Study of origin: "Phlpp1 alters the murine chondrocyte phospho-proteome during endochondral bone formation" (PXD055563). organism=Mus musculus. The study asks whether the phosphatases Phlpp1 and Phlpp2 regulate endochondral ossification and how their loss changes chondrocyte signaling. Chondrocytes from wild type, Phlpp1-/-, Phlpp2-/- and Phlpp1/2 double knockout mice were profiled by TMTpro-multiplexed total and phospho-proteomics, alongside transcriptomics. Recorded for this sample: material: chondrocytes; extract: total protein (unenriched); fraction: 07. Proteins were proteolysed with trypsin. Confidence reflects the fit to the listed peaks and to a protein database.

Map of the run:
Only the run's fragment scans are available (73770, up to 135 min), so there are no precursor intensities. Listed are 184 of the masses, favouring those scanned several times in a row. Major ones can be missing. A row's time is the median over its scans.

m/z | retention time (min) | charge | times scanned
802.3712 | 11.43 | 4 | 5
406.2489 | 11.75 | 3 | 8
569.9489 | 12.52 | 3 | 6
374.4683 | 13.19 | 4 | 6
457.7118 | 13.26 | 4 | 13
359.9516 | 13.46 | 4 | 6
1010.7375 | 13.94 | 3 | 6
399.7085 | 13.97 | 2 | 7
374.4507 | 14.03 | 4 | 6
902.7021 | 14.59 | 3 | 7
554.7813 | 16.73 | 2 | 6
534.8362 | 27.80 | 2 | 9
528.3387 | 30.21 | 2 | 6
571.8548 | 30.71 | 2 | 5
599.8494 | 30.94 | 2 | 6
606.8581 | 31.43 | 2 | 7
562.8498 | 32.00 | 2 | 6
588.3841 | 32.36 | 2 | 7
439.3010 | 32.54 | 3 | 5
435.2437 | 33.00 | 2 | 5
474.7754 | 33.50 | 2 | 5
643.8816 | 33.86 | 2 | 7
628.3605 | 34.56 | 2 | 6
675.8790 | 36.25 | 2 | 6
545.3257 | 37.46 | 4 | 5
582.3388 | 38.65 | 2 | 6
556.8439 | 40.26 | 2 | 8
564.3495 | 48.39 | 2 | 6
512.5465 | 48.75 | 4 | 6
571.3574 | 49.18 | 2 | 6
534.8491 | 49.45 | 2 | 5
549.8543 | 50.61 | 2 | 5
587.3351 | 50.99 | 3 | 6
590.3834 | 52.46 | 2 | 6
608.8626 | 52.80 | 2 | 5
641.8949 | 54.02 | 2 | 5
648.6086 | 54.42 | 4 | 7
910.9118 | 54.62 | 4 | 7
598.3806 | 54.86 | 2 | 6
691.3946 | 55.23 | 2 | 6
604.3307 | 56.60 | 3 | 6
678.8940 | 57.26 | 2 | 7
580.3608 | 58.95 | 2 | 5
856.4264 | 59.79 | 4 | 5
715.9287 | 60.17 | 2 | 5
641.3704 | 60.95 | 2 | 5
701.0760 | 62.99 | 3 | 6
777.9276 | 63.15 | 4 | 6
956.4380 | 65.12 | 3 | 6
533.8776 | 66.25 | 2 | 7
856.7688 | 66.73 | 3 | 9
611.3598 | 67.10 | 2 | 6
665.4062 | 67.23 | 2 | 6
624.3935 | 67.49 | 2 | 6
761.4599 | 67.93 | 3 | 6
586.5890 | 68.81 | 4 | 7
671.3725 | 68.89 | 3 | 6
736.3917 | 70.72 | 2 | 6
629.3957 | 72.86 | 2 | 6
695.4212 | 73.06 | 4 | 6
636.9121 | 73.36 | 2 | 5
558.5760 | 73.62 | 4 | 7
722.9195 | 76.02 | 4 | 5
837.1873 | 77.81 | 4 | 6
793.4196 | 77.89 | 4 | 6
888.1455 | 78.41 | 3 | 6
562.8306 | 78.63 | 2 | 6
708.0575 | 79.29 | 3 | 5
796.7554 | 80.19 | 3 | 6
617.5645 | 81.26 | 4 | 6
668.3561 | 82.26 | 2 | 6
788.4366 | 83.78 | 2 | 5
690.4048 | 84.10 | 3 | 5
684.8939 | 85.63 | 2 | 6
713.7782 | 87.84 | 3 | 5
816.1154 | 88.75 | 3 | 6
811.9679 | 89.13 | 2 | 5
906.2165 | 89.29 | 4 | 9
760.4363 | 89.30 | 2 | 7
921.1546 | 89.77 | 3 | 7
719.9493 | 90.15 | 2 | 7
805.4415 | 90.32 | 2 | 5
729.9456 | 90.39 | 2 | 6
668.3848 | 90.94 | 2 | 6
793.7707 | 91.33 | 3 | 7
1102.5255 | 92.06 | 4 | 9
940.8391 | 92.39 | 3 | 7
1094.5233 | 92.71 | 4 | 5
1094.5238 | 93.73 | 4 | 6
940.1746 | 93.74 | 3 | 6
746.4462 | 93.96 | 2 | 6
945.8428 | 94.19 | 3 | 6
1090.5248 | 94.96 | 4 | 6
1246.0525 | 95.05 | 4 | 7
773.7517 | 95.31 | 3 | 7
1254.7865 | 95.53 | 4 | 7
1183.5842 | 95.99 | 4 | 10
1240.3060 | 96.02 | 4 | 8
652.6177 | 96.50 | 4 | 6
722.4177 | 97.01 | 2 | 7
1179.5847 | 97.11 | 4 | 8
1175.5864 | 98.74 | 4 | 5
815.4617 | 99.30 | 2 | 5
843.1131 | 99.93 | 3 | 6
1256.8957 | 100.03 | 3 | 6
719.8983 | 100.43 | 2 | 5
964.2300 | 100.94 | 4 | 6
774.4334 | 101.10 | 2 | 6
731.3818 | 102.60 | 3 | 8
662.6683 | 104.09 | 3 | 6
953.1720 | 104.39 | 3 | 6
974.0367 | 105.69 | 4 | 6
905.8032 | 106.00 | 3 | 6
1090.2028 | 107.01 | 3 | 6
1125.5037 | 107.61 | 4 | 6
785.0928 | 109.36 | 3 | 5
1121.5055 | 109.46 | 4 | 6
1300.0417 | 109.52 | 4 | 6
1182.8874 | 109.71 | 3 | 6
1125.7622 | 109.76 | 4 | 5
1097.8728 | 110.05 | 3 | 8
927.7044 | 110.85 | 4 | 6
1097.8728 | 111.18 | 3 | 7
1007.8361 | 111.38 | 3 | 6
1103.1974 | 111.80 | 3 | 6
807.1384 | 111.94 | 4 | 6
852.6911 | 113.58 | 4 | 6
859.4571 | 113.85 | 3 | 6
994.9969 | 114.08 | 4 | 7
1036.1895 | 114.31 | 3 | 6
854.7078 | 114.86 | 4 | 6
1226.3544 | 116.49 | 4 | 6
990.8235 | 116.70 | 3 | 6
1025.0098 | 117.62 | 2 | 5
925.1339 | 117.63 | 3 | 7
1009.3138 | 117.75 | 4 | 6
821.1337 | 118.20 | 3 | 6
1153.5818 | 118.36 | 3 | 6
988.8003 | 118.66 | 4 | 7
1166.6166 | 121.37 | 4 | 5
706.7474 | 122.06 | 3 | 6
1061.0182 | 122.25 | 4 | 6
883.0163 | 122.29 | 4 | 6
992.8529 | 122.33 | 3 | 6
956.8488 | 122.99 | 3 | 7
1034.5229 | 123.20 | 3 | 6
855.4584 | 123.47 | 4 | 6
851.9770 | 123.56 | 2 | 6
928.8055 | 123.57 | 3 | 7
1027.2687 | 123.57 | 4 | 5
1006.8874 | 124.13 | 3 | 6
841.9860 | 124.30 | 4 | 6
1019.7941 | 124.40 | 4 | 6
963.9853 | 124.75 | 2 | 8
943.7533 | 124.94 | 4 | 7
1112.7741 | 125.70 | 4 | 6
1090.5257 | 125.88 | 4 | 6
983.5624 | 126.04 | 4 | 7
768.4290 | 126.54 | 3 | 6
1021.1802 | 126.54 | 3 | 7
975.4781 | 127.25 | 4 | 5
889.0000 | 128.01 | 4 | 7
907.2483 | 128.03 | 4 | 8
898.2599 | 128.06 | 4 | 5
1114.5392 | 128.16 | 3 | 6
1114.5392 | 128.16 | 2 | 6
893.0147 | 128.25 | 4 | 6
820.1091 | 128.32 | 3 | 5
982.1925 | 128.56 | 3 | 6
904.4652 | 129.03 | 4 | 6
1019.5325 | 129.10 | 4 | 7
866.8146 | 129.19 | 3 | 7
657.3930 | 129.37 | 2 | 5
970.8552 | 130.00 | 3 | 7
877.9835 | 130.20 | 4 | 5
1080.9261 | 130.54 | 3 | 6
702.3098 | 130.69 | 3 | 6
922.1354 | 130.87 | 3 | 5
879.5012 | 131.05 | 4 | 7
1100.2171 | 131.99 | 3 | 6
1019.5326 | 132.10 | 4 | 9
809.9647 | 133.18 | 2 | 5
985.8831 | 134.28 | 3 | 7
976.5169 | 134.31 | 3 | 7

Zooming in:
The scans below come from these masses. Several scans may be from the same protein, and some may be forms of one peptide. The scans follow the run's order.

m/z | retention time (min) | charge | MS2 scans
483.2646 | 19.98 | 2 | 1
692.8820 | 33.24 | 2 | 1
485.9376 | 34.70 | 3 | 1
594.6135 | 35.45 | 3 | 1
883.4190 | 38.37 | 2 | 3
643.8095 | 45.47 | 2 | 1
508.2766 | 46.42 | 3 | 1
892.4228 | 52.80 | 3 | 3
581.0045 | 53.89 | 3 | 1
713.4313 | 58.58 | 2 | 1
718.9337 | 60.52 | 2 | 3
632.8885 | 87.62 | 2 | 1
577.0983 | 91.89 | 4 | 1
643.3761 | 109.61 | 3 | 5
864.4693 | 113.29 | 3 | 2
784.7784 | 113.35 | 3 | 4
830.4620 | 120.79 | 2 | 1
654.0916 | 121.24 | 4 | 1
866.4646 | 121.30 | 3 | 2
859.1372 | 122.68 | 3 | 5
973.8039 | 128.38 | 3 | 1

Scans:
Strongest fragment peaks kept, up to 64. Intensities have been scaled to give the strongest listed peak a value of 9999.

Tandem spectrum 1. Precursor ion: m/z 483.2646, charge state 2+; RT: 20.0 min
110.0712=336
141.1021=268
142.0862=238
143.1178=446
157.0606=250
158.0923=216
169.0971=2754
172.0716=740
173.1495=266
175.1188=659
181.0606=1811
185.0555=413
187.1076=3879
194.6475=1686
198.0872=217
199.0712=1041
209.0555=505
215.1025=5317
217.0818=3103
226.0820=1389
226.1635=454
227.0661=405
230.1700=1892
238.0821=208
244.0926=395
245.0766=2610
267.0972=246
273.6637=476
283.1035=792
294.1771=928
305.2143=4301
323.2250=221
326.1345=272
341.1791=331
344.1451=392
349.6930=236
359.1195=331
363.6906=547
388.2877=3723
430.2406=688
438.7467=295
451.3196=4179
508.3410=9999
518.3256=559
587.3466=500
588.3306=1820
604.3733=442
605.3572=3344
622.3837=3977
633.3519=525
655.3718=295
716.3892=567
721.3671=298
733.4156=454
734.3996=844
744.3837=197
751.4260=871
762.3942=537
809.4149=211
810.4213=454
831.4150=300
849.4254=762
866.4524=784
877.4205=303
Peak labels: internal GGG at 172.0716, a(2) at 187.1076, b(2) at 215.1025, internal EGG-H2O at 226.0820, internal EGG at 244.0926, intact tag at 305.2143, b(3)-H2O at 326.1345, b(3) at 344.1451, y(1) at 451.3196, y(2) at 508.3410, y(4)-H2O at 604.3733, y(4)-NH3 at 605.3572, y(4) at 622.3837, y(5)-H2O at 733.4156, y(5)-NH3 at 734.3996, y(5) at 751.4260
Ranking: {"[Acetyl]-ATEGGGK[TMTpro]": 0.90}
Protein: WD repeat-containing protein 20 (Wdr20, Q3UWE6)

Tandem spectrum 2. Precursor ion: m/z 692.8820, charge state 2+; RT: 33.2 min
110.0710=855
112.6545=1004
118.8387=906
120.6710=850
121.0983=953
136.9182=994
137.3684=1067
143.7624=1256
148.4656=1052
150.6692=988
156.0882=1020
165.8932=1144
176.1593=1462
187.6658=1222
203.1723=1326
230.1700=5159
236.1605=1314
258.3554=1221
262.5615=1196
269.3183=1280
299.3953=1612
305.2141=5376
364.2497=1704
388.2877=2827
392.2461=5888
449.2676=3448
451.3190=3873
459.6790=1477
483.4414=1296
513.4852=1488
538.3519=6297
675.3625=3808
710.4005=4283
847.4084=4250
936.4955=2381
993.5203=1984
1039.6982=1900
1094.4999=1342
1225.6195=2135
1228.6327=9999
Peak labels: intact tag at 305.2141, a(1) at 364.2497, b(1) at 392.2461, b(2) at 449.2676, y(1) at 451.3190, y(2) at 538.3519, b(4) at 675.3625, y(4) at 710.4005, b(6) at 847.4084, y(6) at 936.4955, y(7) at 993.5203
Ranking: {"[TMTpro]-SGPEGDSK[TMTpro]": 0.98}
Protein: Ubiquitin-associated protein 1 (Ubap1, Q8BH48)

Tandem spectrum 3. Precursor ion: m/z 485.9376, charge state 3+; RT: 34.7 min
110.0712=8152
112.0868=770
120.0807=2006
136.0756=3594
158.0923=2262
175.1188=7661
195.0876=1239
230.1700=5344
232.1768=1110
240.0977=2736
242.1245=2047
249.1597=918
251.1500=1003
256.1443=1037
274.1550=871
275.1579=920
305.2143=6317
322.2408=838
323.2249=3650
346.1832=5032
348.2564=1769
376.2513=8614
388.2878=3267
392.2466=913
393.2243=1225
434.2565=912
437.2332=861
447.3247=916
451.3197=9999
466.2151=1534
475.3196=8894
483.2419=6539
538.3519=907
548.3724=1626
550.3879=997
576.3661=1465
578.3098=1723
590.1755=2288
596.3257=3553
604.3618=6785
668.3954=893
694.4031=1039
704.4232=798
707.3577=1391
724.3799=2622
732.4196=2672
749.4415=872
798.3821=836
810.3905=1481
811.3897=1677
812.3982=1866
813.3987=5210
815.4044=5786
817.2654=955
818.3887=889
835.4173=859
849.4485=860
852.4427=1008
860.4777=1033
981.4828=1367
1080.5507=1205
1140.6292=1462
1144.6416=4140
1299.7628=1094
Peak labels: imm H at 110.0712, imm R-NH3 at 112.0868, y(1)-NH3 at 158.0923, y(1) at 175.1188, internal HG at 195.0876, y(4)^2+ at 242.1245, internal LH at 251.1500, intact tag at 305.2143, y(3) at 346.1832, a(1) at 348.2564, b(1) at 376.2513, a(2) at 447.3247, y(4)-NH3 at 466.2151, b(2) at 475.3196, y(4) at 483.2419, a(3) at 576.3661, y(5) at 596.3257, b(3) at 604.3618, a(4) at 704.4232, y(6)-NH3 at 707.3577, y(6) at 724.3799, b(4) at 732.4196, y(7)-NH3 at 835.4173, y(7) at 852.4427, b(5) at 860.4777, y(8) at 981.4828, y(9) at 1080.5507
Ranking: {"[TMTpro]-AVEQQLHGNR": 0.99}
Protein: Protein mono-ADP-ribosyltransferase PARP4 (Parp4, E9PYK3)

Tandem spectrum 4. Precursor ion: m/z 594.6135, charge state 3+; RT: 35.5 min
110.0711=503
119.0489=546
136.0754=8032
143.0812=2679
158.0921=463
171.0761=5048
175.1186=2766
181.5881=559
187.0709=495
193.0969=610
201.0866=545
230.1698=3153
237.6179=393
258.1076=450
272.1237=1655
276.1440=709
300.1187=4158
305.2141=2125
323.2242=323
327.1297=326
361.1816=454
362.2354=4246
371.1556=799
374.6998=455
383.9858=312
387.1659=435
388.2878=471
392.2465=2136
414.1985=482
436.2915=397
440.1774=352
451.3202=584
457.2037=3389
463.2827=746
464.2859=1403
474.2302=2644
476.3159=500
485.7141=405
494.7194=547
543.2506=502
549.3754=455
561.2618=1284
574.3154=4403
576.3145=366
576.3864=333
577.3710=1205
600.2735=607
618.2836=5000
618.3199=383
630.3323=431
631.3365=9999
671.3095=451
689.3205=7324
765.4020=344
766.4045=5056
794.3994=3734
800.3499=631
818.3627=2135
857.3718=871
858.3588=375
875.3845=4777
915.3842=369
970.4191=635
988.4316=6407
Peak labels: imm Y at 136.0754, internal P[Oxidation]G-CO at 143.0812, y(1)-NH3 at 158.0921, internal P[Oxidation]G at 171.0761, y(1) at 175.1186, internal GE at 187.0709, internal EA at 201.0866, y(4)^2+ at 237.6179, internal GEA at 258.1076, internal P[Oxidation]GE at 300.1187, intact tag at 305.2141, y(3) at 361.1816, b(1) at 362.2354, internal P[Oxidation]GEA at 371.1556, y(4)-NH3 at 457.2037, y(4) at 474.2302, y(10)-H2O^2+ at 485.7141, y(10)^2+ at 494.7194, y(5)-H2O at 543.2506, y(5) at 561.2618, b(3) at 574.3154, y(6)-H2O at 600.2735, y(6) at 618.2836, b(4) at 631.3365, y(7)-H2O at 671.3095, y(7) at 689.3205, a(5) at 766.4045, b(5) at 794.3994, y(8)-H2O at 800.3499, y(8) at 818.3627, y(9)-H2O at 857.3718, y(9)-NH3 at 858.3588, y(9) at 875.3845, y(10)-H2O at 970.4191, y(10) at 988.4316
Ranking: {"[TMTpro]-GPDGYP[Oxidation]GEAGSP[Oxidation]GER": 0.90}
Protein: Collagen alpha-2(VI) chain (Col6a2, Q02788)

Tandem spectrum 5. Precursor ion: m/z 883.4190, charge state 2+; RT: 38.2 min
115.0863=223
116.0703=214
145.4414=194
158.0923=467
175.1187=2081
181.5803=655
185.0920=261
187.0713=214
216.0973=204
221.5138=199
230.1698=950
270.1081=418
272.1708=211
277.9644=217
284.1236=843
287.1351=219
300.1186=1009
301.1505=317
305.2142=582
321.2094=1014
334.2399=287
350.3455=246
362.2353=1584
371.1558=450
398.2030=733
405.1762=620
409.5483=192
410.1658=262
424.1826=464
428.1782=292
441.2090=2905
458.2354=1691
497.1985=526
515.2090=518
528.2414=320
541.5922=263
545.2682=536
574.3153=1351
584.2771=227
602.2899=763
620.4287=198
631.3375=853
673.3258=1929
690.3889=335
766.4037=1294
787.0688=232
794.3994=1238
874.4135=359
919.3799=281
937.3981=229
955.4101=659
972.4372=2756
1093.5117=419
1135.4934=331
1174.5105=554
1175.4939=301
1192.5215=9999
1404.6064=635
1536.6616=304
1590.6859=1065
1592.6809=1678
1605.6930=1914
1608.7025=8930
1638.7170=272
Compared with scan 4, the neutral mass is about 16.00 Da lighter. Recurring here: scan 4's b(1), b(3), b(4), b(5) and y(1). Moved by the same mass: that scan's y(4) to 458.2354, y(5) to 545.2682, y(6) to 602.2899, y(7) to 673.3258, y(10) to 972.4372.
Peak labels: y(1)-NH3 at 158.0923, y(1) at 175.1187, internal SP at 185.0920, internal GE at 187.0713, internal AGS at 216.0973, internal PDG at 270.1081, internal PGE at 284.1236, y(2)-NH3 at 287.1351, internal P[Oxidation]GE at 300.1186, intact tag at 305.2142, a(1) at 334.2399, b(1) at 362.2353, internal P[Oxidation]GEA at 371.1558, internal P[Oxidation]GEAG at 428.1782, y(4)-NH3 at 441.2090, y(4) at 458.2354, internal P[Oxidation]GEAGS at 515.2090, y(5)-NH3 at 528.2414, y(5) at 545.2682, b(3) at 574.3153, y(6)-H2O at 584.2771, y(6) at 602.2899, b(4) at 631.3375, y(7) at 673.3258, a(5) at 766.4037, b(5) at 794.3994, precursor-H2O^2+ at 874.4135, y(10)-NH3 at 955.4101, y(10) at 972.4372, b(8) at 1093.5117, y(11) at 1135.4934, y(12)-H2O at 1174.5105, y(12)-NH3 at 1175.4939, y(12) at 1192.5215, y(14) at 1404.6064
Ranking: {"[TMTpro]-GPDGYP[Oxidation]GEAGSPGER": 0.70}
Protein: Collagen alpha-2(VI) chain (Col6a2, Q02788), if the peptide is right

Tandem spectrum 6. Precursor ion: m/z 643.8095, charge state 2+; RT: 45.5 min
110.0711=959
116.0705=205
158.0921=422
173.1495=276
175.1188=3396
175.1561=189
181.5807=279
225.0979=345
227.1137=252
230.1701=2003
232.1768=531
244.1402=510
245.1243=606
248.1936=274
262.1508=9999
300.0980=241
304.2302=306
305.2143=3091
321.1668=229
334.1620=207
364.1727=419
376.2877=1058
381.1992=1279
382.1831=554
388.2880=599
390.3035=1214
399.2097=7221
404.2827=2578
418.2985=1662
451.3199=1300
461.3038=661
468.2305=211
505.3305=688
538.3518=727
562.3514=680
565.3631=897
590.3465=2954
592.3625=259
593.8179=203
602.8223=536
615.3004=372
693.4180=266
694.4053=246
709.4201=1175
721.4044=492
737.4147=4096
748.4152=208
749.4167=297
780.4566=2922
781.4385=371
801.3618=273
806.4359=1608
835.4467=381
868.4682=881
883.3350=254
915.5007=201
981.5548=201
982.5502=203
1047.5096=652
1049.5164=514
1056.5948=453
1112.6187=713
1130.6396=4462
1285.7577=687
Peak labels: imm H at 110.0711, y(1)-NH3 at 158.0921, y(1) at 175.1188, internal HS at 225.0979, y(2)-H2O at 244.1402, y(2)-NH3 at 245.1243, y(2) at 262.1508, intact tag at 305.2143, a(1) at 376.2877, y(3)-H2O at 381.1992, y(3)-NH3 at 382.1831, y(3) at 399.2097, b(1) at 404.2827, b(2) at 461.3038, a(3) at 562.3514, b(3) at 590.3465, a(4) at 709.4201, b(4) at 737.4147, y(7) at 883.3350
Ranking: {"[TMTpro]-VGEFC[Trioxidation]HSR": 0.90}
Protein: Ubiquitin-like modifier-activating enzyme 1 (Uba1, Q02053)

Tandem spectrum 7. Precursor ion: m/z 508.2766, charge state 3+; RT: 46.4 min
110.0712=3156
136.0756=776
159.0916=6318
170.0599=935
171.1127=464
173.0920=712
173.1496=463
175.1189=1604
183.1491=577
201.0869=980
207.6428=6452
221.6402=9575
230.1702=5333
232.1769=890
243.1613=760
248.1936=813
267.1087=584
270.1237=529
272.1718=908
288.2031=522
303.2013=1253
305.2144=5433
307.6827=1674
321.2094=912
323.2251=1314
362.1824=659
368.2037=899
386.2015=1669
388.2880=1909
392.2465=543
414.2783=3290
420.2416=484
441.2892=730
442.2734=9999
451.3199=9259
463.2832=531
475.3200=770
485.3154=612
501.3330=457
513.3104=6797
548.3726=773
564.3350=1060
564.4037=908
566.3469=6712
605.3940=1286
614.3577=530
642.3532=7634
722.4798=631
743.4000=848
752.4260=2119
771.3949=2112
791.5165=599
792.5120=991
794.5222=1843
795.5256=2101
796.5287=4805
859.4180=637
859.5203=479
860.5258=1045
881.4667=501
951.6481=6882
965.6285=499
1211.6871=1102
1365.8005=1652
Peak labels: imm H at 110.0712, imm W at 159.0916, internal AE-CO at 173.0920, internal AE at 201.0869, b(1)^2+ at 221.6402, intact tag at 305.2144, y(3)-NH3^2+ at 368.2037, b(4)^2+ at 386.2015, a(1) at 414.2783, b(1) at 442.2734, y(1) at 451.3199, a(2) at 485.3154, b(2) at 513.3104, y(2) at 566.3469, a(3) at 614.3577, b(3) at 642.3532, a(4) at 743.4000, y(3) at 752.4260, b(4) at 771.3949, y(4) at 881.4667
Ranking: {"[TMTpro]-HAEEWDK[TMTpro]": 0.99}
Protein: Amine oxidase [flavin-containing] A (Maoa, Q64133)

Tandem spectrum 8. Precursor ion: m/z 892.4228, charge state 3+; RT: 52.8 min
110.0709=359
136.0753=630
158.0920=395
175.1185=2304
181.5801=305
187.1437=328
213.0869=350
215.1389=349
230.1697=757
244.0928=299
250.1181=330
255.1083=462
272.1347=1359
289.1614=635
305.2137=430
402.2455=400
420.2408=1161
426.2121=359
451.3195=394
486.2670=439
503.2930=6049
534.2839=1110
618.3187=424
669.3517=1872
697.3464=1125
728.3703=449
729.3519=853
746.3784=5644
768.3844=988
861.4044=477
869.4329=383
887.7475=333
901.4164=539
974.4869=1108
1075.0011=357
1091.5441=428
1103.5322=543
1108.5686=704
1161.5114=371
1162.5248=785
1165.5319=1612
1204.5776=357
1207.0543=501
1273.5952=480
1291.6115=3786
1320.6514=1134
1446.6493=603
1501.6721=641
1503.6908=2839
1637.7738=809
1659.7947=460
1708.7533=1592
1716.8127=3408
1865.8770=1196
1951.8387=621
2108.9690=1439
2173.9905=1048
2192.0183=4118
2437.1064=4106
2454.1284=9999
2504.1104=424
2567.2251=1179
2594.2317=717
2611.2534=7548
Peak labels: imm Y at 136.0753, y(1)-NH3 at 158.0920, y(1) at 175.1185, internal TI-CO at 187.1437, internal PD at 213.0869, internal TI at 215.1389, internal DQ at 244.0928, y(2)-NH3 at 272.1347, y(2) at 289.1614, intact tag at 305.2137, y(3) at 402.2455, b(1) at 420.2408, y(4)-NH3 at 486.2670, y(4) at 503.2930, b(2) at 534.2839, y(5) at 618.3187, a(3) at 669.3517, b(3) at 697.3464, y(6)-H2O at 728.3703, y(6)-NH3 at 729.3519, y(6) at 746.3784, b(4) at 768.3844, y(7) at 861.4044, b(5) at 869.4329, y(8) at 974.4869, y(9) at 1103.5322, b(7)-CH4SO at 1108.5686, y(10) at 1204.5776, y(11)-H2O at 1273.5952, y(11) at 1291.6115, b(9)-CH4SO at 1320.6514, y(13) at 1503.6908, b(12)-CH4SO at 1637.7738, y(14) at 1659.7947, b(14)-CH4SO at 1865.8770, b(16)-CH4SO at 2108.9690, y(19)-CH4SO at 2192.0183
Ranking: {"[TMTpro]-N[Deamidated]NYATM[Oxidation]RPDSTEIDQDTINR": 0.95}
Protein: Collagen alpha-2(VI) chain (Col6a2, Q02788)

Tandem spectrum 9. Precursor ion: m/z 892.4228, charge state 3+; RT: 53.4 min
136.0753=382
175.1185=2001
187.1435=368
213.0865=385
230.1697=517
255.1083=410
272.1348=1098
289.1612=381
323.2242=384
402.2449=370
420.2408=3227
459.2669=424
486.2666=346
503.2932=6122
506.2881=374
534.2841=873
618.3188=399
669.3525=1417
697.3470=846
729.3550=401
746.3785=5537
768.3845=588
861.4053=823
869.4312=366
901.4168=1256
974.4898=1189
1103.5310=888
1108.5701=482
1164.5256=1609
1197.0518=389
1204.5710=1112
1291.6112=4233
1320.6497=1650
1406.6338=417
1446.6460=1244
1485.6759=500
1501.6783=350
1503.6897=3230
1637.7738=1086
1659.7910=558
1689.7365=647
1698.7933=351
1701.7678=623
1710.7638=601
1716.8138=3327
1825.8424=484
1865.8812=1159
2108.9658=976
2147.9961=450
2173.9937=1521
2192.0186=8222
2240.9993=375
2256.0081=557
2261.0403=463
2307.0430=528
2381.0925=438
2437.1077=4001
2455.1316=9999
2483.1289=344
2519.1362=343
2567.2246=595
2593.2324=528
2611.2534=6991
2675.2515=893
Same precursor as scan 8. The peaks in common include that scan's y(6), y(7), y(8), y(9), y(10), y(11), y(13) and y(14).
Peak labels: imm Y at 136.0753, y(1) at 175.1185, internal PD at 213.0865, y(2)-NH3 at 272.1348, y(2) at 289.1612, y(3) at 402.2449, b(1) at 420.2408, y(4)-NH3 at 486.2666, y(4) at 503.2932, a(2) at 506.2881, b(2) at 534.2841, y(5) at 618.3188, a(3) at 669.3525, b(3) at 697.3470, y(6)-NH3 at 729.3550, y(6) at 746.3785, b(4) at 768.3845, y(7) at 861.4053, b(5) at 869.4312, y(8) at 974.4898, y(9) at 1103.5310, b(7)-CH4SO at 1108.5701, y(10) at 1204.5710, y(11) at 1291.6112, b(9)-CH4SO at 1320.6497, y(12) at 1406.6338, y(13)-H2O at 1485.6759, y(13) at 1503.6897, b(12)-CH4SO at 1637.7738, y(14) at 1659.7910, b(12) at 1701.7678, b(14)-CH4SO at 1865.8812, b(16)-CH4SO at 2108.9658, y(19)-CH4SO at 2192.0186, y(19) at 2256.0081, b(19)-H2O at 2483.1289, precursor at 2675.2515
Ranking: {"[TMTpro]-N[Deamidated]NYATM[Oxidation]RPDSTEIDQDTINR": 0.98}
Protein: Collagen alpha-2(VI) chain (Col6a2, Q02788)

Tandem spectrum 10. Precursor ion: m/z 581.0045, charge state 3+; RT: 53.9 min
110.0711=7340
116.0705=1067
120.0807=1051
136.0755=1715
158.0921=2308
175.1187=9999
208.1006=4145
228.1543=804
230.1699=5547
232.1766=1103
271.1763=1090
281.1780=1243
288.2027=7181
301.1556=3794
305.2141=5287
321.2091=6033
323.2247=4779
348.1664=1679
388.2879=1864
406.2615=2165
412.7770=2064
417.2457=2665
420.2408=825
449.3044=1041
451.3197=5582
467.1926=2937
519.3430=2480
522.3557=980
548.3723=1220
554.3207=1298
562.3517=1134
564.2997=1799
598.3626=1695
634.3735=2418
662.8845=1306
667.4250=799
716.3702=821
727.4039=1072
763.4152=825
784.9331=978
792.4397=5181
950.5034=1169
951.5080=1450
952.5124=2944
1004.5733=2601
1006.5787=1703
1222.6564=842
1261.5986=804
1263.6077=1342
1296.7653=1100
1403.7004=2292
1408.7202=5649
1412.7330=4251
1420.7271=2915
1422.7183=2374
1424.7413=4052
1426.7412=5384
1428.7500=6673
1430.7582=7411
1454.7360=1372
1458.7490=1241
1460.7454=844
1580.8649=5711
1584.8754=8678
Peak labels: y(1)-NH3 at 158.0921, y(1) at 175.1187, y(2)-NH3 at 271.1763, y(2) at 288.2027, intact tag at 305.2141, b(1) at 406.2615, y(3) at 417.2457, b(2) at 519.3430, y(6)^2+ at 554.3207, b(5)^2+ at 598.3626, b(3) at 634.3735, b(6)^2+ at 662.8845, b(7)^2+ at 727.4039, b(4) at 763.4152, y(7) at 1222.6564
Ranking: {"[TMTpro]-TIDEK[TMTpro]EELR": 0.99}
Protein: Ubiquitin-associated protein 1 (Ubap1, Q8BH48)

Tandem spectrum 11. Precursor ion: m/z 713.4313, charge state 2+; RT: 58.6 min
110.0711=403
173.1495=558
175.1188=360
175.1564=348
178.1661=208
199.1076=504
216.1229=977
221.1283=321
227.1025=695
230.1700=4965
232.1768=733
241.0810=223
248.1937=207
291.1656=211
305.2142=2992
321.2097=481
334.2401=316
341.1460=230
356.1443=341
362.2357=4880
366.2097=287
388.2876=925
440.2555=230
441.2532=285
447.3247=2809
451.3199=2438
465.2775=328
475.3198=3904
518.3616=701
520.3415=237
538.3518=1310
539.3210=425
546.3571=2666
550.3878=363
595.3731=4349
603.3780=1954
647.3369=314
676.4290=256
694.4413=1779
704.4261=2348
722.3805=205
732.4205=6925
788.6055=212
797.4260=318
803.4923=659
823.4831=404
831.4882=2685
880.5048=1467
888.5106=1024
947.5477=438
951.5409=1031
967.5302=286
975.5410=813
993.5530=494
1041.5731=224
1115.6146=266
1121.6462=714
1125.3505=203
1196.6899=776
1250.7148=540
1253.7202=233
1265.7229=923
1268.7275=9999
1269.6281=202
Peak labels: intact tag at 305.2142, a(1) at 334.2401, b(1) at 362.2357, a(2) at 447.3247, y(1) at 451.3199, b(2) at 475.3198, a(3) at 518.3616, y(2)-H2O at 520.3415, y(2) at 538.3518, b(3) at 546.3571, y(3) at 595.3731, b(4) at 603.3780, y(4)-H2O at 676.4290, y(4) at 694.4413, precursor-H2O^2+ at 704.4261, b(5) at 732.4205, a(6) at 803.4923, y(5) at 823.4831, b(6) at 831.4882, y(6) at 880.5048, b(7) at 888.5106, a(8) at 947.5477, y(7) at 951.5409, b(8) at 975.5410
Ranking: {"[TMTpro]-GLAGEVGSK[TMTpro]": 0.99}
Protein: Collagen alpha-2(VI) chain (Col6a2, Q02788)

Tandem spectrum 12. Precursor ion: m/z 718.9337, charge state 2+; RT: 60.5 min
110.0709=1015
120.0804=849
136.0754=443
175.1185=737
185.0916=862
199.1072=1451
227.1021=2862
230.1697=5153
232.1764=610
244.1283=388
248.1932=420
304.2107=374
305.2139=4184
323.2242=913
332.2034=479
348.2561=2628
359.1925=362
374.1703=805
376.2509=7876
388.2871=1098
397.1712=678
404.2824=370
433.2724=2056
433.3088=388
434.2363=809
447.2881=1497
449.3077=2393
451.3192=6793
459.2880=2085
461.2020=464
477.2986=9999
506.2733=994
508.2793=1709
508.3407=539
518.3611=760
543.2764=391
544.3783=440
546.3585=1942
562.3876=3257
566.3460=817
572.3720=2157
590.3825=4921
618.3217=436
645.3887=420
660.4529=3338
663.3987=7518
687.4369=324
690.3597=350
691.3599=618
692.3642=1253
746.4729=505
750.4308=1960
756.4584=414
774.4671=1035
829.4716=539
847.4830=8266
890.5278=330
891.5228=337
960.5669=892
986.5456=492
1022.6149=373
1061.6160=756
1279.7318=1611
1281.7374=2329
Peak labels: internal PS at 185.0916, intact tag at 305.2139, a(1) at 348.2561, b(1) at 376.2509, internal PSPD at 397.1712, y(1)-H2O at 433.3088, a(2) at 449.3077, y(1) at 451.3192, b(2)-H2O at 459.2880, b(2) at 477.2986, a(3) at 562.3876, y(2) at 566.3460, b(3)-H2O at 572.3720, b(3) at 590.3825, y(3)-H2O at 645.3887, y(3) at 663.3987, b(4) at 687.4369, a(5) at 746.4729, y(4) at 750.4308, b(5)-H2O at 756.4584, b(5) at 774.4671, y(5)-H2O at 829.4716, y(5) at 847.4830, y(6) at 960.5669, b(7) at 986.5456, y(7) at 1061.6160
Ranking: {"[TMTpro]-ATLPSPDK[TMTpro]": 0.99}
Protein: Ubiquitin-like modifier-activating enzyme 1 (Uba1, Q02053)

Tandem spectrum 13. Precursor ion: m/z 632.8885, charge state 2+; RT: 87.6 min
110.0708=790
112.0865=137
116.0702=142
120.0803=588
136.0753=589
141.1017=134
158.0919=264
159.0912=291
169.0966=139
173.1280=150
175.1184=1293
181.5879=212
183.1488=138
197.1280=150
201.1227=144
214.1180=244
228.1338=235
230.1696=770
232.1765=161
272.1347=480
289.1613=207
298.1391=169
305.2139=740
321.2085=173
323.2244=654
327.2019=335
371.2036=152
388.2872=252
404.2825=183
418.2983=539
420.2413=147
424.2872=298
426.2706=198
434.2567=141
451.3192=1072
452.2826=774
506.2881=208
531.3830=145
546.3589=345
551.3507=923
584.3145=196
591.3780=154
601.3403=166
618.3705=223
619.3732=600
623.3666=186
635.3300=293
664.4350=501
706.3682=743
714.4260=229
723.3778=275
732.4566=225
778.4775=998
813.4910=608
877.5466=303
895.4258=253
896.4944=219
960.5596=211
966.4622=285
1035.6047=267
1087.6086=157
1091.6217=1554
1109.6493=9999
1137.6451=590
Peak labels: imm R-NH3 at 112.0865, imm F at 120.0803, y(1)-NH3 at 158.0919, y(1) at 175.1184, y(2)-NH3 at 272.1347, y(2) at 289.1613, intact tag at 305.2139, internal VIN at 327.2019, y(3)-NH3 at 371.2036, a(1) at 424.2872, internal VINV at 426.2706, b(1) at 452.2826, b(2) at 551.3507, y(5)-NH3 at 584.3145, y(5) at 601.3403, b(3) at 664.4350, y(6) at 714.4260, b(4) at 778.4775, y(7) at 813.4910, b(5) at 877.5466
Ranking: {"[TMTpro]-FVINVVNR": 0.99}
Protein: Collagen alpha-2(VI) chain (Col6a2, Q02788)

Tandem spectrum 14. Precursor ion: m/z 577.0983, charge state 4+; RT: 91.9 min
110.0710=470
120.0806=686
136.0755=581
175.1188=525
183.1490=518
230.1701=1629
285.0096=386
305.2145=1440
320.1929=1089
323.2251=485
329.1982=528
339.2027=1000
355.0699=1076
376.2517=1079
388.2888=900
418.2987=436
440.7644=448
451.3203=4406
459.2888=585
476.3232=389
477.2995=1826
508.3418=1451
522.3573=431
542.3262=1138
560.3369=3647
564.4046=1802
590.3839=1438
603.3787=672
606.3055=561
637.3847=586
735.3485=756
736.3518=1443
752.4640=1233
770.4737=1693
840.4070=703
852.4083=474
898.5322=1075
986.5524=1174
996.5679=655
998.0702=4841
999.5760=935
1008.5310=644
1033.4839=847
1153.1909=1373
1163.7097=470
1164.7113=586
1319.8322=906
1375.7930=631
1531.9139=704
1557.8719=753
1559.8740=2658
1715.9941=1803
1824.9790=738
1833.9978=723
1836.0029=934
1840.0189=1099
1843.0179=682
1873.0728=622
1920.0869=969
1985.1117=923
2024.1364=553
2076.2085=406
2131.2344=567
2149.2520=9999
Against scan 12, this peptide measures about 868.51 Da heavier. Shared peaks include that scan's b(1), b(2), b(3) and y(1). Shifted by that mass: that scan's y(3) to 1531.9139 (y(8) here), y(5) to 1715.9941 (y(10) here).
Peak labels: imm F at 120.0806, intact tag at 305.2145, b(1) at 376.2517, y(1) at 451.3203, b(2)-H2O at 459.2888, b(2) at 477.2995, b(3) at 590.3839, y(4) at 752.4640, b(7) at 1008.5310, precursor^2+ at 1153.1909, y(8) at 1531.9139, y(10) at 1715.9941
Ranking: {"[TMTpro]-ATLPSPDK[TMTpro]LPGFK[TMTpro] with a sodium ion in place of a proton (+21.982 Da) (unlocalised)": 0.90}
Protein: Ubiquitin-like modifier-activating enzyme 1 (Uba1, Q02053)

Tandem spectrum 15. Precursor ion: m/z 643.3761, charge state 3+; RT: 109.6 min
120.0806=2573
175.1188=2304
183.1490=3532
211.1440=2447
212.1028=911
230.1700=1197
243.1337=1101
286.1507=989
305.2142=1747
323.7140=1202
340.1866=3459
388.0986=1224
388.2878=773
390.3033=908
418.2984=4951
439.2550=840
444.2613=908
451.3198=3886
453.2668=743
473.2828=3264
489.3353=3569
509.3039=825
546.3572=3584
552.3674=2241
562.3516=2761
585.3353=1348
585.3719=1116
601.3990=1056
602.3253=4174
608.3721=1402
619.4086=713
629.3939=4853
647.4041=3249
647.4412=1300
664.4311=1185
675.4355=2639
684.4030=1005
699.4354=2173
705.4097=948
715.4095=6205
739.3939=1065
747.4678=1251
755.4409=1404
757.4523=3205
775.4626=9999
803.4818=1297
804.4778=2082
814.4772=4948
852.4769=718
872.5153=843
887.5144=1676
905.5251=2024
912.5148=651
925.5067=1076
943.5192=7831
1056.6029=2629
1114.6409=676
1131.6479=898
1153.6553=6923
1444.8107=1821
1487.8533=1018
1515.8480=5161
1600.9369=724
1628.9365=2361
Peak labels: y(1) at 175.1188, internal PL-CO at 183.1490, internal PL at 211.1440, internal LE at 243.1337, y(2)-NH3 at 286.1507, intact tag at 305.2142, internal PLE at 340.1866, a(1) at 390.3033, b(1) at 418.2984, internal PLEV at 439.2550, y(4) at 473.2828, b(2) at 489.3353, b(3) at 546.3572, y(5) at 602.3253, a(4) at 619.4086, b(4)-H2O at 629.3939, b(4) at 647.4041, y(6) at 715.4095, a(5) at 747.4678, b(5)-H2O at 757.4523, b(5) at 775.4626, y(7) at 814.4772, b(6) at 872.5153, y(8)-H2O at 925.5067, y(8) at 943.5192, y(9) at 1056.6029, b(8) at 1114.6409, y(10) at 1153.6553
Ranking: {"[TMTpro]-LAGTQPLEVLEAVQR": 0.99}
Protein: Ubiquitin-like modifier-activating enzyme 1 (Uba1, Q02053)

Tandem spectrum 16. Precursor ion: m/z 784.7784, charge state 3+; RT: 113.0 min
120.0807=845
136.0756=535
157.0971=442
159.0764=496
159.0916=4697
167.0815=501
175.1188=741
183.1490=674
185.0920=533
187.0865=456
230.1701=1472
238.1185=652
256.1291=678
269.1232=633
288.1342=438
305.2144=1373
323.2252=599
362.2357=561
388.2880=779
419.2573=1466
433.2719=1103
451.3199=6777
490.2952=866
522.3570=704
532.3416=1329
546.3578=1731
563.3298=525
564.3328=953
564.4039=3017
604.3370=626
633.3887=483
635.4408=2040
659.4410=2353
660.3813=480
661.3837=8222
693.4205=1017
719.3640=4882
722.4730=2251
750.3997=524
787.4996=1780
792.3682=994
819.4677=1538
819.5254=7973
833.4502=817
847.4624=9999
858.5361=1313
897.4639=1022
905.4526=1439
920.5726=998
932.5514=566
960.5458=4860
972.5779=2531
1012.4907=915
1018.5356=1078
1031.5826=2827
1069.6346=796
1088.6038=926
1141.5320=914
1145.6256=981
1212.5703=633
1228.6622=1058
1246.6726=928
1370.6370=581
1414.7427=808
Peak labels: internal PS-CO at 157.0971, internal GT at 159.0764, imm W at 159.0916, internal PS-H2O at 167.0815, internal PS at 185.0920, internal PSA-H2O at 238.1185, internal PSA at 256.1291, internal TW at 288.1342, intact tag at 305.2144, b(1) at 419.2573, y(1) at 451.3199, b(2) at 532.3416, y(2) at 564.4039, a(3) at 633.3887, y(3) at 635.4408, b(3) at 661.3837, y(4) at 722.4730, a(4) at 819.4677, y(5) at 819.5254, b(4) at 847.4624, y(6) at 920.5726, a(5) at 932.5514, b(5) at 960.5458, b(6) at 1031.5826, b(7) at 1088.6038, b(8) at 1145.6256, b(9)-H2O at 1228.6622, b(9) at 1246.6726, b(10)-H2O at 1414.7427
Ranking: {"[TMTpro]-NLEWIAGGTWTPSALK[TMTpro]": 0.99}
Protein: Collagen alpha-2(VI) chain (Col6a2, Q02788)

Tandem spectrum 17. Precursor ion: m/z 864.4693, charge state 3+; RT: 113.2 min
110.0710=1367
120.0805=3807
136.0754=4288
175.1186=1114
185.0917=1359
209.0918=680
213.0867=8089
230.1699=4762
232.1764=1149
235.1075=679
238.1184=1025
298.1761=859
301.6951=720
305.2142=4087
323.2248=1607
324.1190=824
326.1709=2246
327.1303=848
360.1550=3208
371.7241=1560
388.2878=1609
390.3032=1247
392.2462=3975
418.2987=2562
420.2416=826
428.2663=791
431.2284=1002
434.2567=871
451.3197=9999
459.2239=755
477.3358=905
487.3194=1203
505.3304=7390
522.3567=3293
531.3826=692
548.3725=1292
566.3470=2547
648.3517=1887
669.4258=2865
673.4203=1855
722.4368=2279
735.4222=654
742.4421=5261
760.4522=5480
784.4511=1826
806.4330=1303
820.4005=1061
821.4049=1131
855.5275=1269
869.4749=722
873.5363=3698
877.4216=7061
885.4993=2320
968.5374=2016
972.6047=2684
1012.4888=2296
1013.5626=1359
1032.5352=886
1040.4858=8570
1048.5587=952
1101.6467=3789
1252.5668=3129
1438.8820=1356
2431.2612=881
Peak labels: imm F at 120.0805, internal PD-CO at 185.0917, internal PD at 213.0867, intact tag at 305.2142, internal VEP at 326.1709, internal PDF at 360.1550, b(1) at 392.2462, y(1) at 451.3197, internal PDFV at 459.2239, a(2) at 477.3358, b(2)-H2O at 487.3194, b(2) at 505.3304, y(2) at 522.3567, y(3) at 669.4258, b(4) at 673.4203, b(5)-H2O at 742.4421, b(5) at 760.4522, y(4) at 784.4511, b(6)-H2O at 855.5275, b(6) at 873.5363, y(5) at 885.4993, y(6)-CH4SO at 968.5374, b(7) at 972.6047, y(6) at 1032.5352, b(8) at 1101.6467
Ranking: {"[TMTpro]-SLPASLVEPDFVM[Oxidation]TDFAK[TMTpro]": 0.99}
Protein: Ubiquitin-like modifier-activating enzyme 1 (Uba1, Q02053)

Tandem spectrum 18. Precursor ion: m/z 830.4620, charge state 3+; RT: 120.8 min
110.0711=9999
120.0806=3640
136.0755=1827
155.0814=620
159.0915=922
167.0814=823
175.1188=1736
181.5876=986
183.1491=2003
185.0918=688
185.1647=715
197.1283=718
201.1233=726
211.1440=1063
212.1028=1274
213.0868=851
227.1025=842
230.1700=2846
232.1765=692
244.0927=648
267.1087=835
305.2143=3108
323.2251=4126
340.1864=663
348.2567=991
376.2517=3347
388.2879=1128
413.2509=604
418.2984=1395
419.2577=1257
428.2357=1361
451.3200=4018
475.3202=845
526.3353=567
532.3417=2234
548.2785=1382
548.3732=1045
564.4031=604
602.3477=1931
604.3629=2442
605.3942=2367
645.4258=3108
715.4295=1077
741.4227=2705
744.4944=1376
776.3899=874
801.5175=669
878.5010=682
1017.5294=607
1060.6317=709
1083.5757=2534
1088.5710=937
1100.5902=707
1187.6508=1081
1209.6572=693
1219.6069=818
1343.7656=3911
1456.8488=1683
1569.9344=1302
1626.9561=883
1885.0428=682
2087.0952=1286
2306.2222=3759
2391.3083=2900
Peak labels: y(1) at 175.1188, intact tag at 305.2143, b(1) at 419.2577, b(2) at 532.3417, y(5) at 548.2785, b(3) at 645.4258, b(4) at 744.4944, y(7) at 776.3899, b(5) at 801.5175, y(9) at 1017.5294, b(8) at 1060.6317, y(10) at 1088.5710, y(11) at 1219.6069
Ranking: {"[TMTpro]-NILVGTTGPIMAQLLDSNTAR": 0.90}
Protein: Ubiquitin-associated protein 1 (Ubap1, Q8BH48)

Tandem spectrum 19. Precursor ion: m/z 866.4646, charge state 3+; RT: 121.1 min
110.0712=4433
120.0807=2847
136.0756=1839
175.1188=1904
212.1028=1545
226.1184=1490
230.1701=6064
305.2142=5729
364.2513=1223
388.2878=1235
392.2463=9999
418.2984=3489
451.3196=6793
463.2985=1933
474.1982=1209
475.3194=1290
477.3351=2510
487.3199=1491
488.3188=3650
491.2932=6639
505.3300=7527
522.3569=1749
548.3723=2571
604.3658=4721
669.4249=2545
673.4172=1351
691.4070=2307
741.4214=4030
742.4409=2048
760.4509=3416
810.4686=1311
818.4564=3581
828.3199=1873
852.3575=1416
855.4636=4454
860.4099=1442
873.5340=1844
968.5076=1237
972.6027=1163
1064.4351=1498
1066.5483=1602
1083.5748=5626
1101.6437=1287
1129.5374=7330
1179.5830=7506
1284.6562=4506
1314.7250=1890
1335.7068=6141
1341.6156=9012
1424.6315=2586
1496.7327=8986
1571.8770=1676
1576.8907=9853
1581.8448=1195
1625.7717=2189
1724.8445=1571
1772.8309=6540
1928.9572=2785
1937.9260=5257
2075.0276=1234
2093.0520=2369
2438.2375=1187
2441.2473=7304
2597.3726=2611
Compared with scan 17, this peptide measures about 5.99 Da heavier. Recurring here: that scan's b(4), b(5), b(6), b(7), b(8), y(1), y(2) and y(3).
Peak labels: imm F at 120.0807, intact tag at 305.2142, a(1) at 364.2513, b(1) at 392.2463, y(1) at 451.3196, a(2) at 477.3351, b(2)-H2O at 487.3199, b(2) at 505.3300, y(2) at 522.3569, y(3) at 669.4249, b(4) at 673.4172, b(5)-H2O at 742.4409, b(5) at 760.4509, b(6) at 873.5340, b(7) at 972.6027, b(8) at 1101.6437, b(10) at 1335.7068, y(10) at 1496.7327, b(12) at 1581.8448, y(11) at 1625.7717, y(12) at 1724.8445, b(15) at 1928.9572, y(16)-H2O at 2075.0276, y(16) at 2093.0520, precursor at 2597.3726
Ranking: {"[TMTpro]-SLPASLVEPDFVMTDFAK[TMTpro] with a sodium ion in place of a proton (+21.982 Da) (unlocalised)": 0.90}
Protein: Ubiquitin-like modifier-activating enzyme 1 (Uba1, Q02053)

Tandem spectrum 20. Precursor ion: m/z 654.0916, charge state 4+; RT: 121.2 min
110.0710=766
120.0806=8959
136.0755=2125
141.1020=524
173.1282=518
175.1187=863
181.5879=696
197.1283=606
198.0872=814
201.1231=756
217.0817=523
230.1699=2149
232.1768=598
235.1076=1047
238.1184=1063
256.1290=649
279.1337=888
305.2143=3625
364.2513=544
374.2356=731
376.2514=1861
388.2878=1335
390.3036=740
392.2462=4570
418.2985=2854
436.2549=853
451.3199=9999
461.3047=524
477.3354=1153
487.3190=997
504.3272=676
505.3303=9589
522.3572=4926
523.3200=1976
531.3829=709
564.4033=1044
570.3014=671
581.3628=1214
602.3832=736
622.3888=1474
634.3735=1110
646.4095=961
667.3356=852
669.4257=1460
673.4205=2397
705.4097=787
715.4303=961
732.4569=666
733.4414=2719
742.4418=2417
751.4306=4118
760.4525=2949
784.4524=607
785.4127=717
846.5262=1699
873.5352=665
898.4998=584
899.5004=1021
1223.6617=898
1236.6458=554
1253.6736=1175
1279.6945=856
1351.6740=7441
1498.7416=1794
Against scan 19, the neutral mass is about 15.97 Da heavier. Shared peaks include scan 19's b(1), b(2), b(4), b(5), b(6), y(1), y(2) and y(3). Shifted by that mass: that scan's b(10) to 1351.6740.
Peak labels: imm F at 120.0806, internal SL-CO at 173.1282, internal SL at 201.1231, internal TD at 217.0817, internal PAS-H2O at 238.1184, internal PAS at 256.1290, intact tag at 305.2143, a(1) at 364.2513, b(1) at 392.2462, y(1) at 451.3199, a(2) at 477.3354, b(2)-H2O at 487.3190, b(2) at 505.3303, y(2) at 522.3572, b(3) at 602.3832, y(3) at 669.4257, b(4) at 673.4205, a(5) at 732.4569, b(5)-H2O at 742.4418, b(5) at 760.4525, y(4) at 784.4524, b(6) at 873.5352, b(9) at 1236.6458, b(10) at 1351.6740, b(11) at 1498.7416
Ranking: {"[TMTpro]-SLPASLVEPDFVMTDFAK[TMTpro] + a calcium ion in place of two protons (+37.947 Da) (site open)": 0.90}
Protein: Ubiquitin-like modifier-activating enzyme 1 (Uba1, Q02053)

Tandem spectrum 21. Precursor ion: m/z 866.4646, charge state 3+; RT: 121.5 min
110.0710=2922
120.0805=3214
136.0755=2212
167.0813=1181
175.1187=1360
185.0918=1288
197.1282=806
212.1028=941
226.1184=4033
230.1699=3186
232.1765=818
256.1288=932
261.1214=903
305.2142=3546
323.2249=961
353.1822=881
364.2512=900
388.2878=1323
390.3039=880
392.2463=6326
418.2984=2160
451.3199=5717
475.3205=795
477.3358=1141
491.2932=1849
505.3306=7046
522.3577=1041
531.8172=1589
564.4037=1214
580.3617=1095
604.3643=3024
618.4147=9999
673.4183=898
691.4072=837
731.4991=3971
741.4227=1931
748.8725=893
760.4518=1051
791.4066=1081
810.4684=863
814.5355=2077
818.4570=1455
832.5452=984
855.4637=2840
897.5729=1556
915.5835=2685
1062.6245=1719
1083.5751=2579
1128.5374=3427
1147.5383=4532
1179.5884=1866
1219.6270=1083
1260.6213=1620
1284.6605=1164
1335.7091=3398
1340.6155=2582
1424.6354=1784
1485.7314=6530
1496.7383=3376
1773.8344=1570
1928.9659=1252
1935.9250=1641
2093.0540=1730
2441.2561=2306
Same precursor as scan 19 and at about the same time. Shared peaks include that scan's b(4), b(5), b(10), b(15), y(1), y(2), y(10) and y(16).
Peak labels: imm F at 120.0805, internal PAS at 256.1288, intact tag at 305.2142, a(1) at 364.2512, b(1) at 392.2463, y(1) at 451.3199, a(2) at 477.3358, b(2) at 505.3306, y(2) at 522.3577, b(4) at 673.4183, y(10)^2+ at 748.8725, b(5) at 760.4518, b(10) at 1335.7091, y(10) at 1496.7383, b(15) at 1928.9659, y(16) at 2093.0540
Ranking: {"[TMTpro]-SLPASLVEPDFVMTDFAK[TMTpro] with a sodium ion in place of a proton (+21.982 Da); the site is not settled": 0.90}
Protein: Ubiquitin-like modifier-activating enzyme 1 (Uba1, Q02053)

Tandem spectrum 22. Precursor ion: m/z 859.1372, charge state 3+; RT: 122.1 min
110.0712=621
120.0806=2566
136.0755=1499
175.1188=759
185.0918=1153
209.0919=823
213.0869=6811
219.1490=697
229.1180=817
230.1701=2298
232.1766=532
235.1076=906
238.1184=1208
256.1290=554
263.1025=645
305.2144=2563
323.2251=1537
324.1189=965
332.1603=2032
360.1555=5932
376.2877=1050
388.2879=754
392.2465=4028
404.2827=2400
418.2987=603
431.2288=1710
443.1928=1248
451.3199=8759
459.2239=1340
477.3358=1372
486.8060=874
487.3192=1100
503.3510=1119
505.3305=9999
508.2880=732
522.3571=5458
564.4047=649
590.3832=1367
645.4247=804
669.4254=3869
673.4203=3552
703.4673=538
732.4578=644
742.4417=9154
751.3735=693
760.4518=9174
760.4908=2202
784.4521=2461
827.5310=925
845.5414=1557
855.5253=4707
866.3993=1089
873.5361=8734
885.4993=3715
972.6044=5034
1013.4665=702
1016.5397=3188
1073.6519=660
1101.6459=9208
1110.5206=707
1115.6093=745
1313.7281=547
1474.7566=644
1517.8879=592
Relative to scan 17, this peptide measures about 16.00 Da lighter. The peaks in common include scan 17's b(6), b(7), b(8), y(1), y(2), y(3), y(4) and y(5). Moved by the same mass: scan 17's y(6) to 1016.5397.
Peak labels: imm F at 120.0806, internal PD-CO at 185.0918, internal PD at 213.0869, internal VE at 229.1180, internal DF-CO at 235.1076, internal PAS-H2O at 238.1184, internal PAS at 256.1290, internal DF at 263.1025, intact tag at 305.2144, internal PDF at 360.1555, b(1) at 392.2465, y(1) at 451.3199, internal PDFV at 459.2239, a(2) at 477.3358, b(2)-H2O at 487.3192, b(2) at 505.3305, y(2) at 522.3571, a(4) at 645.4247, y(3) at 669.4254, b(4) at 673.4203, a(5) at 732.4578, b(5)-H2O at 742.4417, b(5) at 760.4518, y(4) at 784.4521, a(6) at 845.5414, b(6)-H2O at 855.5253, b(6) at 873.5361, y(5) at 885.4993, b(7) at 972.6044, y(6) at 1016.5397, a(8) at 1073.6519, b(8) at 1101.6459, y(7) at 1115.6093, b(10) at 1313.7281, y(10) at 1474.7566
Ranking: {"[TMTpro]-SLPASLVEPDFVMTDFAK[TMTpro]": 0.99}
Protein: Ubiquitin-like modifier-activating enzyme 1 (Uba1, Q02053)

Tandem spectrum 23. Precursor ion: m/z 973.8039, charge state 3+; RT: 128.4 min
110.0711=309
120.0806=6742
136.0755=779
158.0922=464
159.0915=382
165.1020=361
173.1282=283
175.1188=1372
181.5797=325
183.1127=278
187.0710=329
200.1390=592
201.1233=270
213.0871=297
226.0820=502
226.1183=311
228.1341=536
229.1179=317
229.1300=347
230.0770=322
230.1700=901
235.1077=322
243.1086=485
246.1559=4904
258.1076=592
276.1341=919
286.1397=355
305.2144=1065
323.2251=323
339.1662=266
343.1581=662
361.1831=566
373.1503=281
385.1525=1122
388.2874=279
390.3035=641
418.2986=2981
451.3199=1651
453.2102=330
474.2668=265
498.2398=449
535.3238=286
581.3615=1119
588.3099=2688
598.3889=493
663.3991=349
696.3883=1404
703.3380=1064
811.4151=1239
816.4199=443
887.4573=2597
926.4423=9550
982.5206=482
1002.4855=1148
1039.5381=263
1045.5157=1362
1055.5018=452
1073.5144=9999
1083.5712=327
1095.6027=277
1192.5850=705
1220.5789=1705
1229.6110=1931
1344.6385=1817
Peak labels: imm F at 120.0806, imm Y at 136.0755, y(1)-NH3 at 158.0922, y(1) at 175.1188, internal AN[Deamidated] at 187.0710, internal NL-CO at 200.1390, internal LD-CO at 201.1233, internal NL at 228.1341, internal LD at 229.1179, y(2)-NH3 at 229.1300, internal DN at 230.0770, internal QN at 243.1086, y(2) at 246.1559, internal AN[Deamidated]A at 258.1076, internal FQ at 276.1341, internal LDG at 286.1397, intact tag at 305.2144, internal NLD at 343.1581, y(3) at 361.1831, a(1) at 390.3035, b(1) at 418.2986, y(4) at 474.2668, b(2) at 581.3615, y(5) at 588.3099, b(3) at 696.3883, y(6) at 703.3380, b(4) at 811.4151, y(7) at 816.4199, y(8) at 887.4573, b(5) at 926.4423, y(9) at 1002.4855, a(6) at 1045.5157, b(6)-H2O at 1055.5018, b(6) at 1073.5144, a(7) at 1192.5850, b(7) at 1220.5789, y(12) at 1229.6110, y(13) at 1344.6385
Ranking: {"[TMTpro]-IYDDDFFQNLDGVAN[Deamidated]ALDNIDAR": 0.99}
Protein: Ubiquitin-like modifier-activating enzyme 1 (Uba1, Q02053)

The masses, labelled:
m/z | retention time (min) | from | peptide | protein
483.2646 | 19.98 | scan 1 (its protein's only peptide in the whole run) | [Acetyl]-ATEGGGK[TMTpro] | Wdr20 (rests on one peptide)
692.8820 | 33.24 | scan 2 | [TMTpro]-SGPEGDSK[TMTpro] | Ubap1
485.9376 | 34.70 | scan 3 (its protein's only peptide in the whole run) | [TMTpro]-AVEQQLHGNR | Parp4 (rests on one peptide)
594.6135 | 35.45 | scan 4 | [TMTpro]-GPDGYP[Oxidation]GEAGSP[Oxidation]GER | Col6a2
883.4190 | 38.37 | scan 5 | [TMTpro]-GPDGYP[Oxidation]GEAGSPGER (uncertain) | Col6a2, if the peptide is right
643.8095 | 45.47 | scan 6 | [TMTpro]-VGEFC[Trioxidation]HSR | Uba1
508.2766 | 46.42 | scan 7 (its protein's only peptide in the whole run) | [TMTpro]-HAEEWDK[TMTpro] | Maoa (rests on one peptide)
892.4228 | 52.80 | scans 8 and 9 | [TMTpro]-N[Deamidated]NYATM[Oxidation]RPDSTEIDQDTINR | Col6a2
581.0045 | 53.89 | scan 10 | [TMTpro]-TIDEK[TMTpro]EELR | Ubap1
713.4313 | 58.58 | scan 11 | [TMTpro]-GLAGEVGSK[TMTpro] | Col6a2
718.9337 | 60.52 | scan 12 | [TMTpro]-ATLPSPDK[TMTpro] | Uba1
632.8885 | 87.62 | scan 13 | [TMTpro]-FVINVVNR | Col6a2
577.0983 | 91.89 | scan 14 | [TMTpro]-ATLPSPDK[TMTpro]LPGFK[TMTpro] and a sodium ion in place of a proton (+21.982 Da), position not fixed by the fragments | Uba1
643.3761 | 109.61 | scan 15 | [TMTpro]-LAGTQPLEVLEAVQR | Uba1
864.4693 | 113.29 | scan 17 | [TMTpro]-SLPASLVEPDFVM[Oxidation]TDFAK[TMTpro] | Uba1
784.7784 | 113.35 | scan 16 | [TMTpro]-NLEWIAGGTWTPSALK[TMTpro] | Col6a2
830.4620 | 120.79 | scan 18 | [TMTpro]-NILVGTTGPIMAQLLDSNTAR | Ubap1
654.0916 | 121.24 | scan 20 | [TMTpro]-SLPASLVEPDFVMTDFAK[TMTpro] and a calcium ion in place of two protons (+37.947 Da), position not fixed by the fragments | Uba1
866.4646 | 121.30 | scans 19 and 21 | [TMTpro]-SLPASLVEPDFVMTDFAK[TMTpro] + a sodium ion in place of a proton (+21.982 Da) (site open) | Uba1
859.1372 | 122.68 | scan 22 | [TMTpro]-SLPASLVEPDFVMTDFAK[TMTpro] | Uba1
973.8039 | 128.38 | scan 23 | [TMTpro]-IYDDDFFQNLDGVAN[Deamidated]ALDNIDAR | Uba1

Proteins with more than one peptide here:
- Scans 2, 10 and 18: 3 peptides of Ubiquitin-associated protein 1 (Ubap1, Q8BH48). These scans cover residues 94-101 and 173-202 of its 502 residues.
- Scans 4, 8, 9, 11, 13 and 16: 5 peptides of Collagen alpha-2(VI) chain (Col6a2, Q02788). These scans cover residues 229-248, 367-381, 469-477, 652-659 and 708-723 of its 1034 residues. Scan 5 may belong here too.
- Scans 6, 12, 14, 15, 17, 19, 20, 21, 22 and 23: 6 peptides of Ubiquitin-like modifier-activating enzyme 1 (Uba1, Q02053). These scans cover residues 175-182, 305-322, 559-581, 679-693 and 831-843 of its 1058 residues.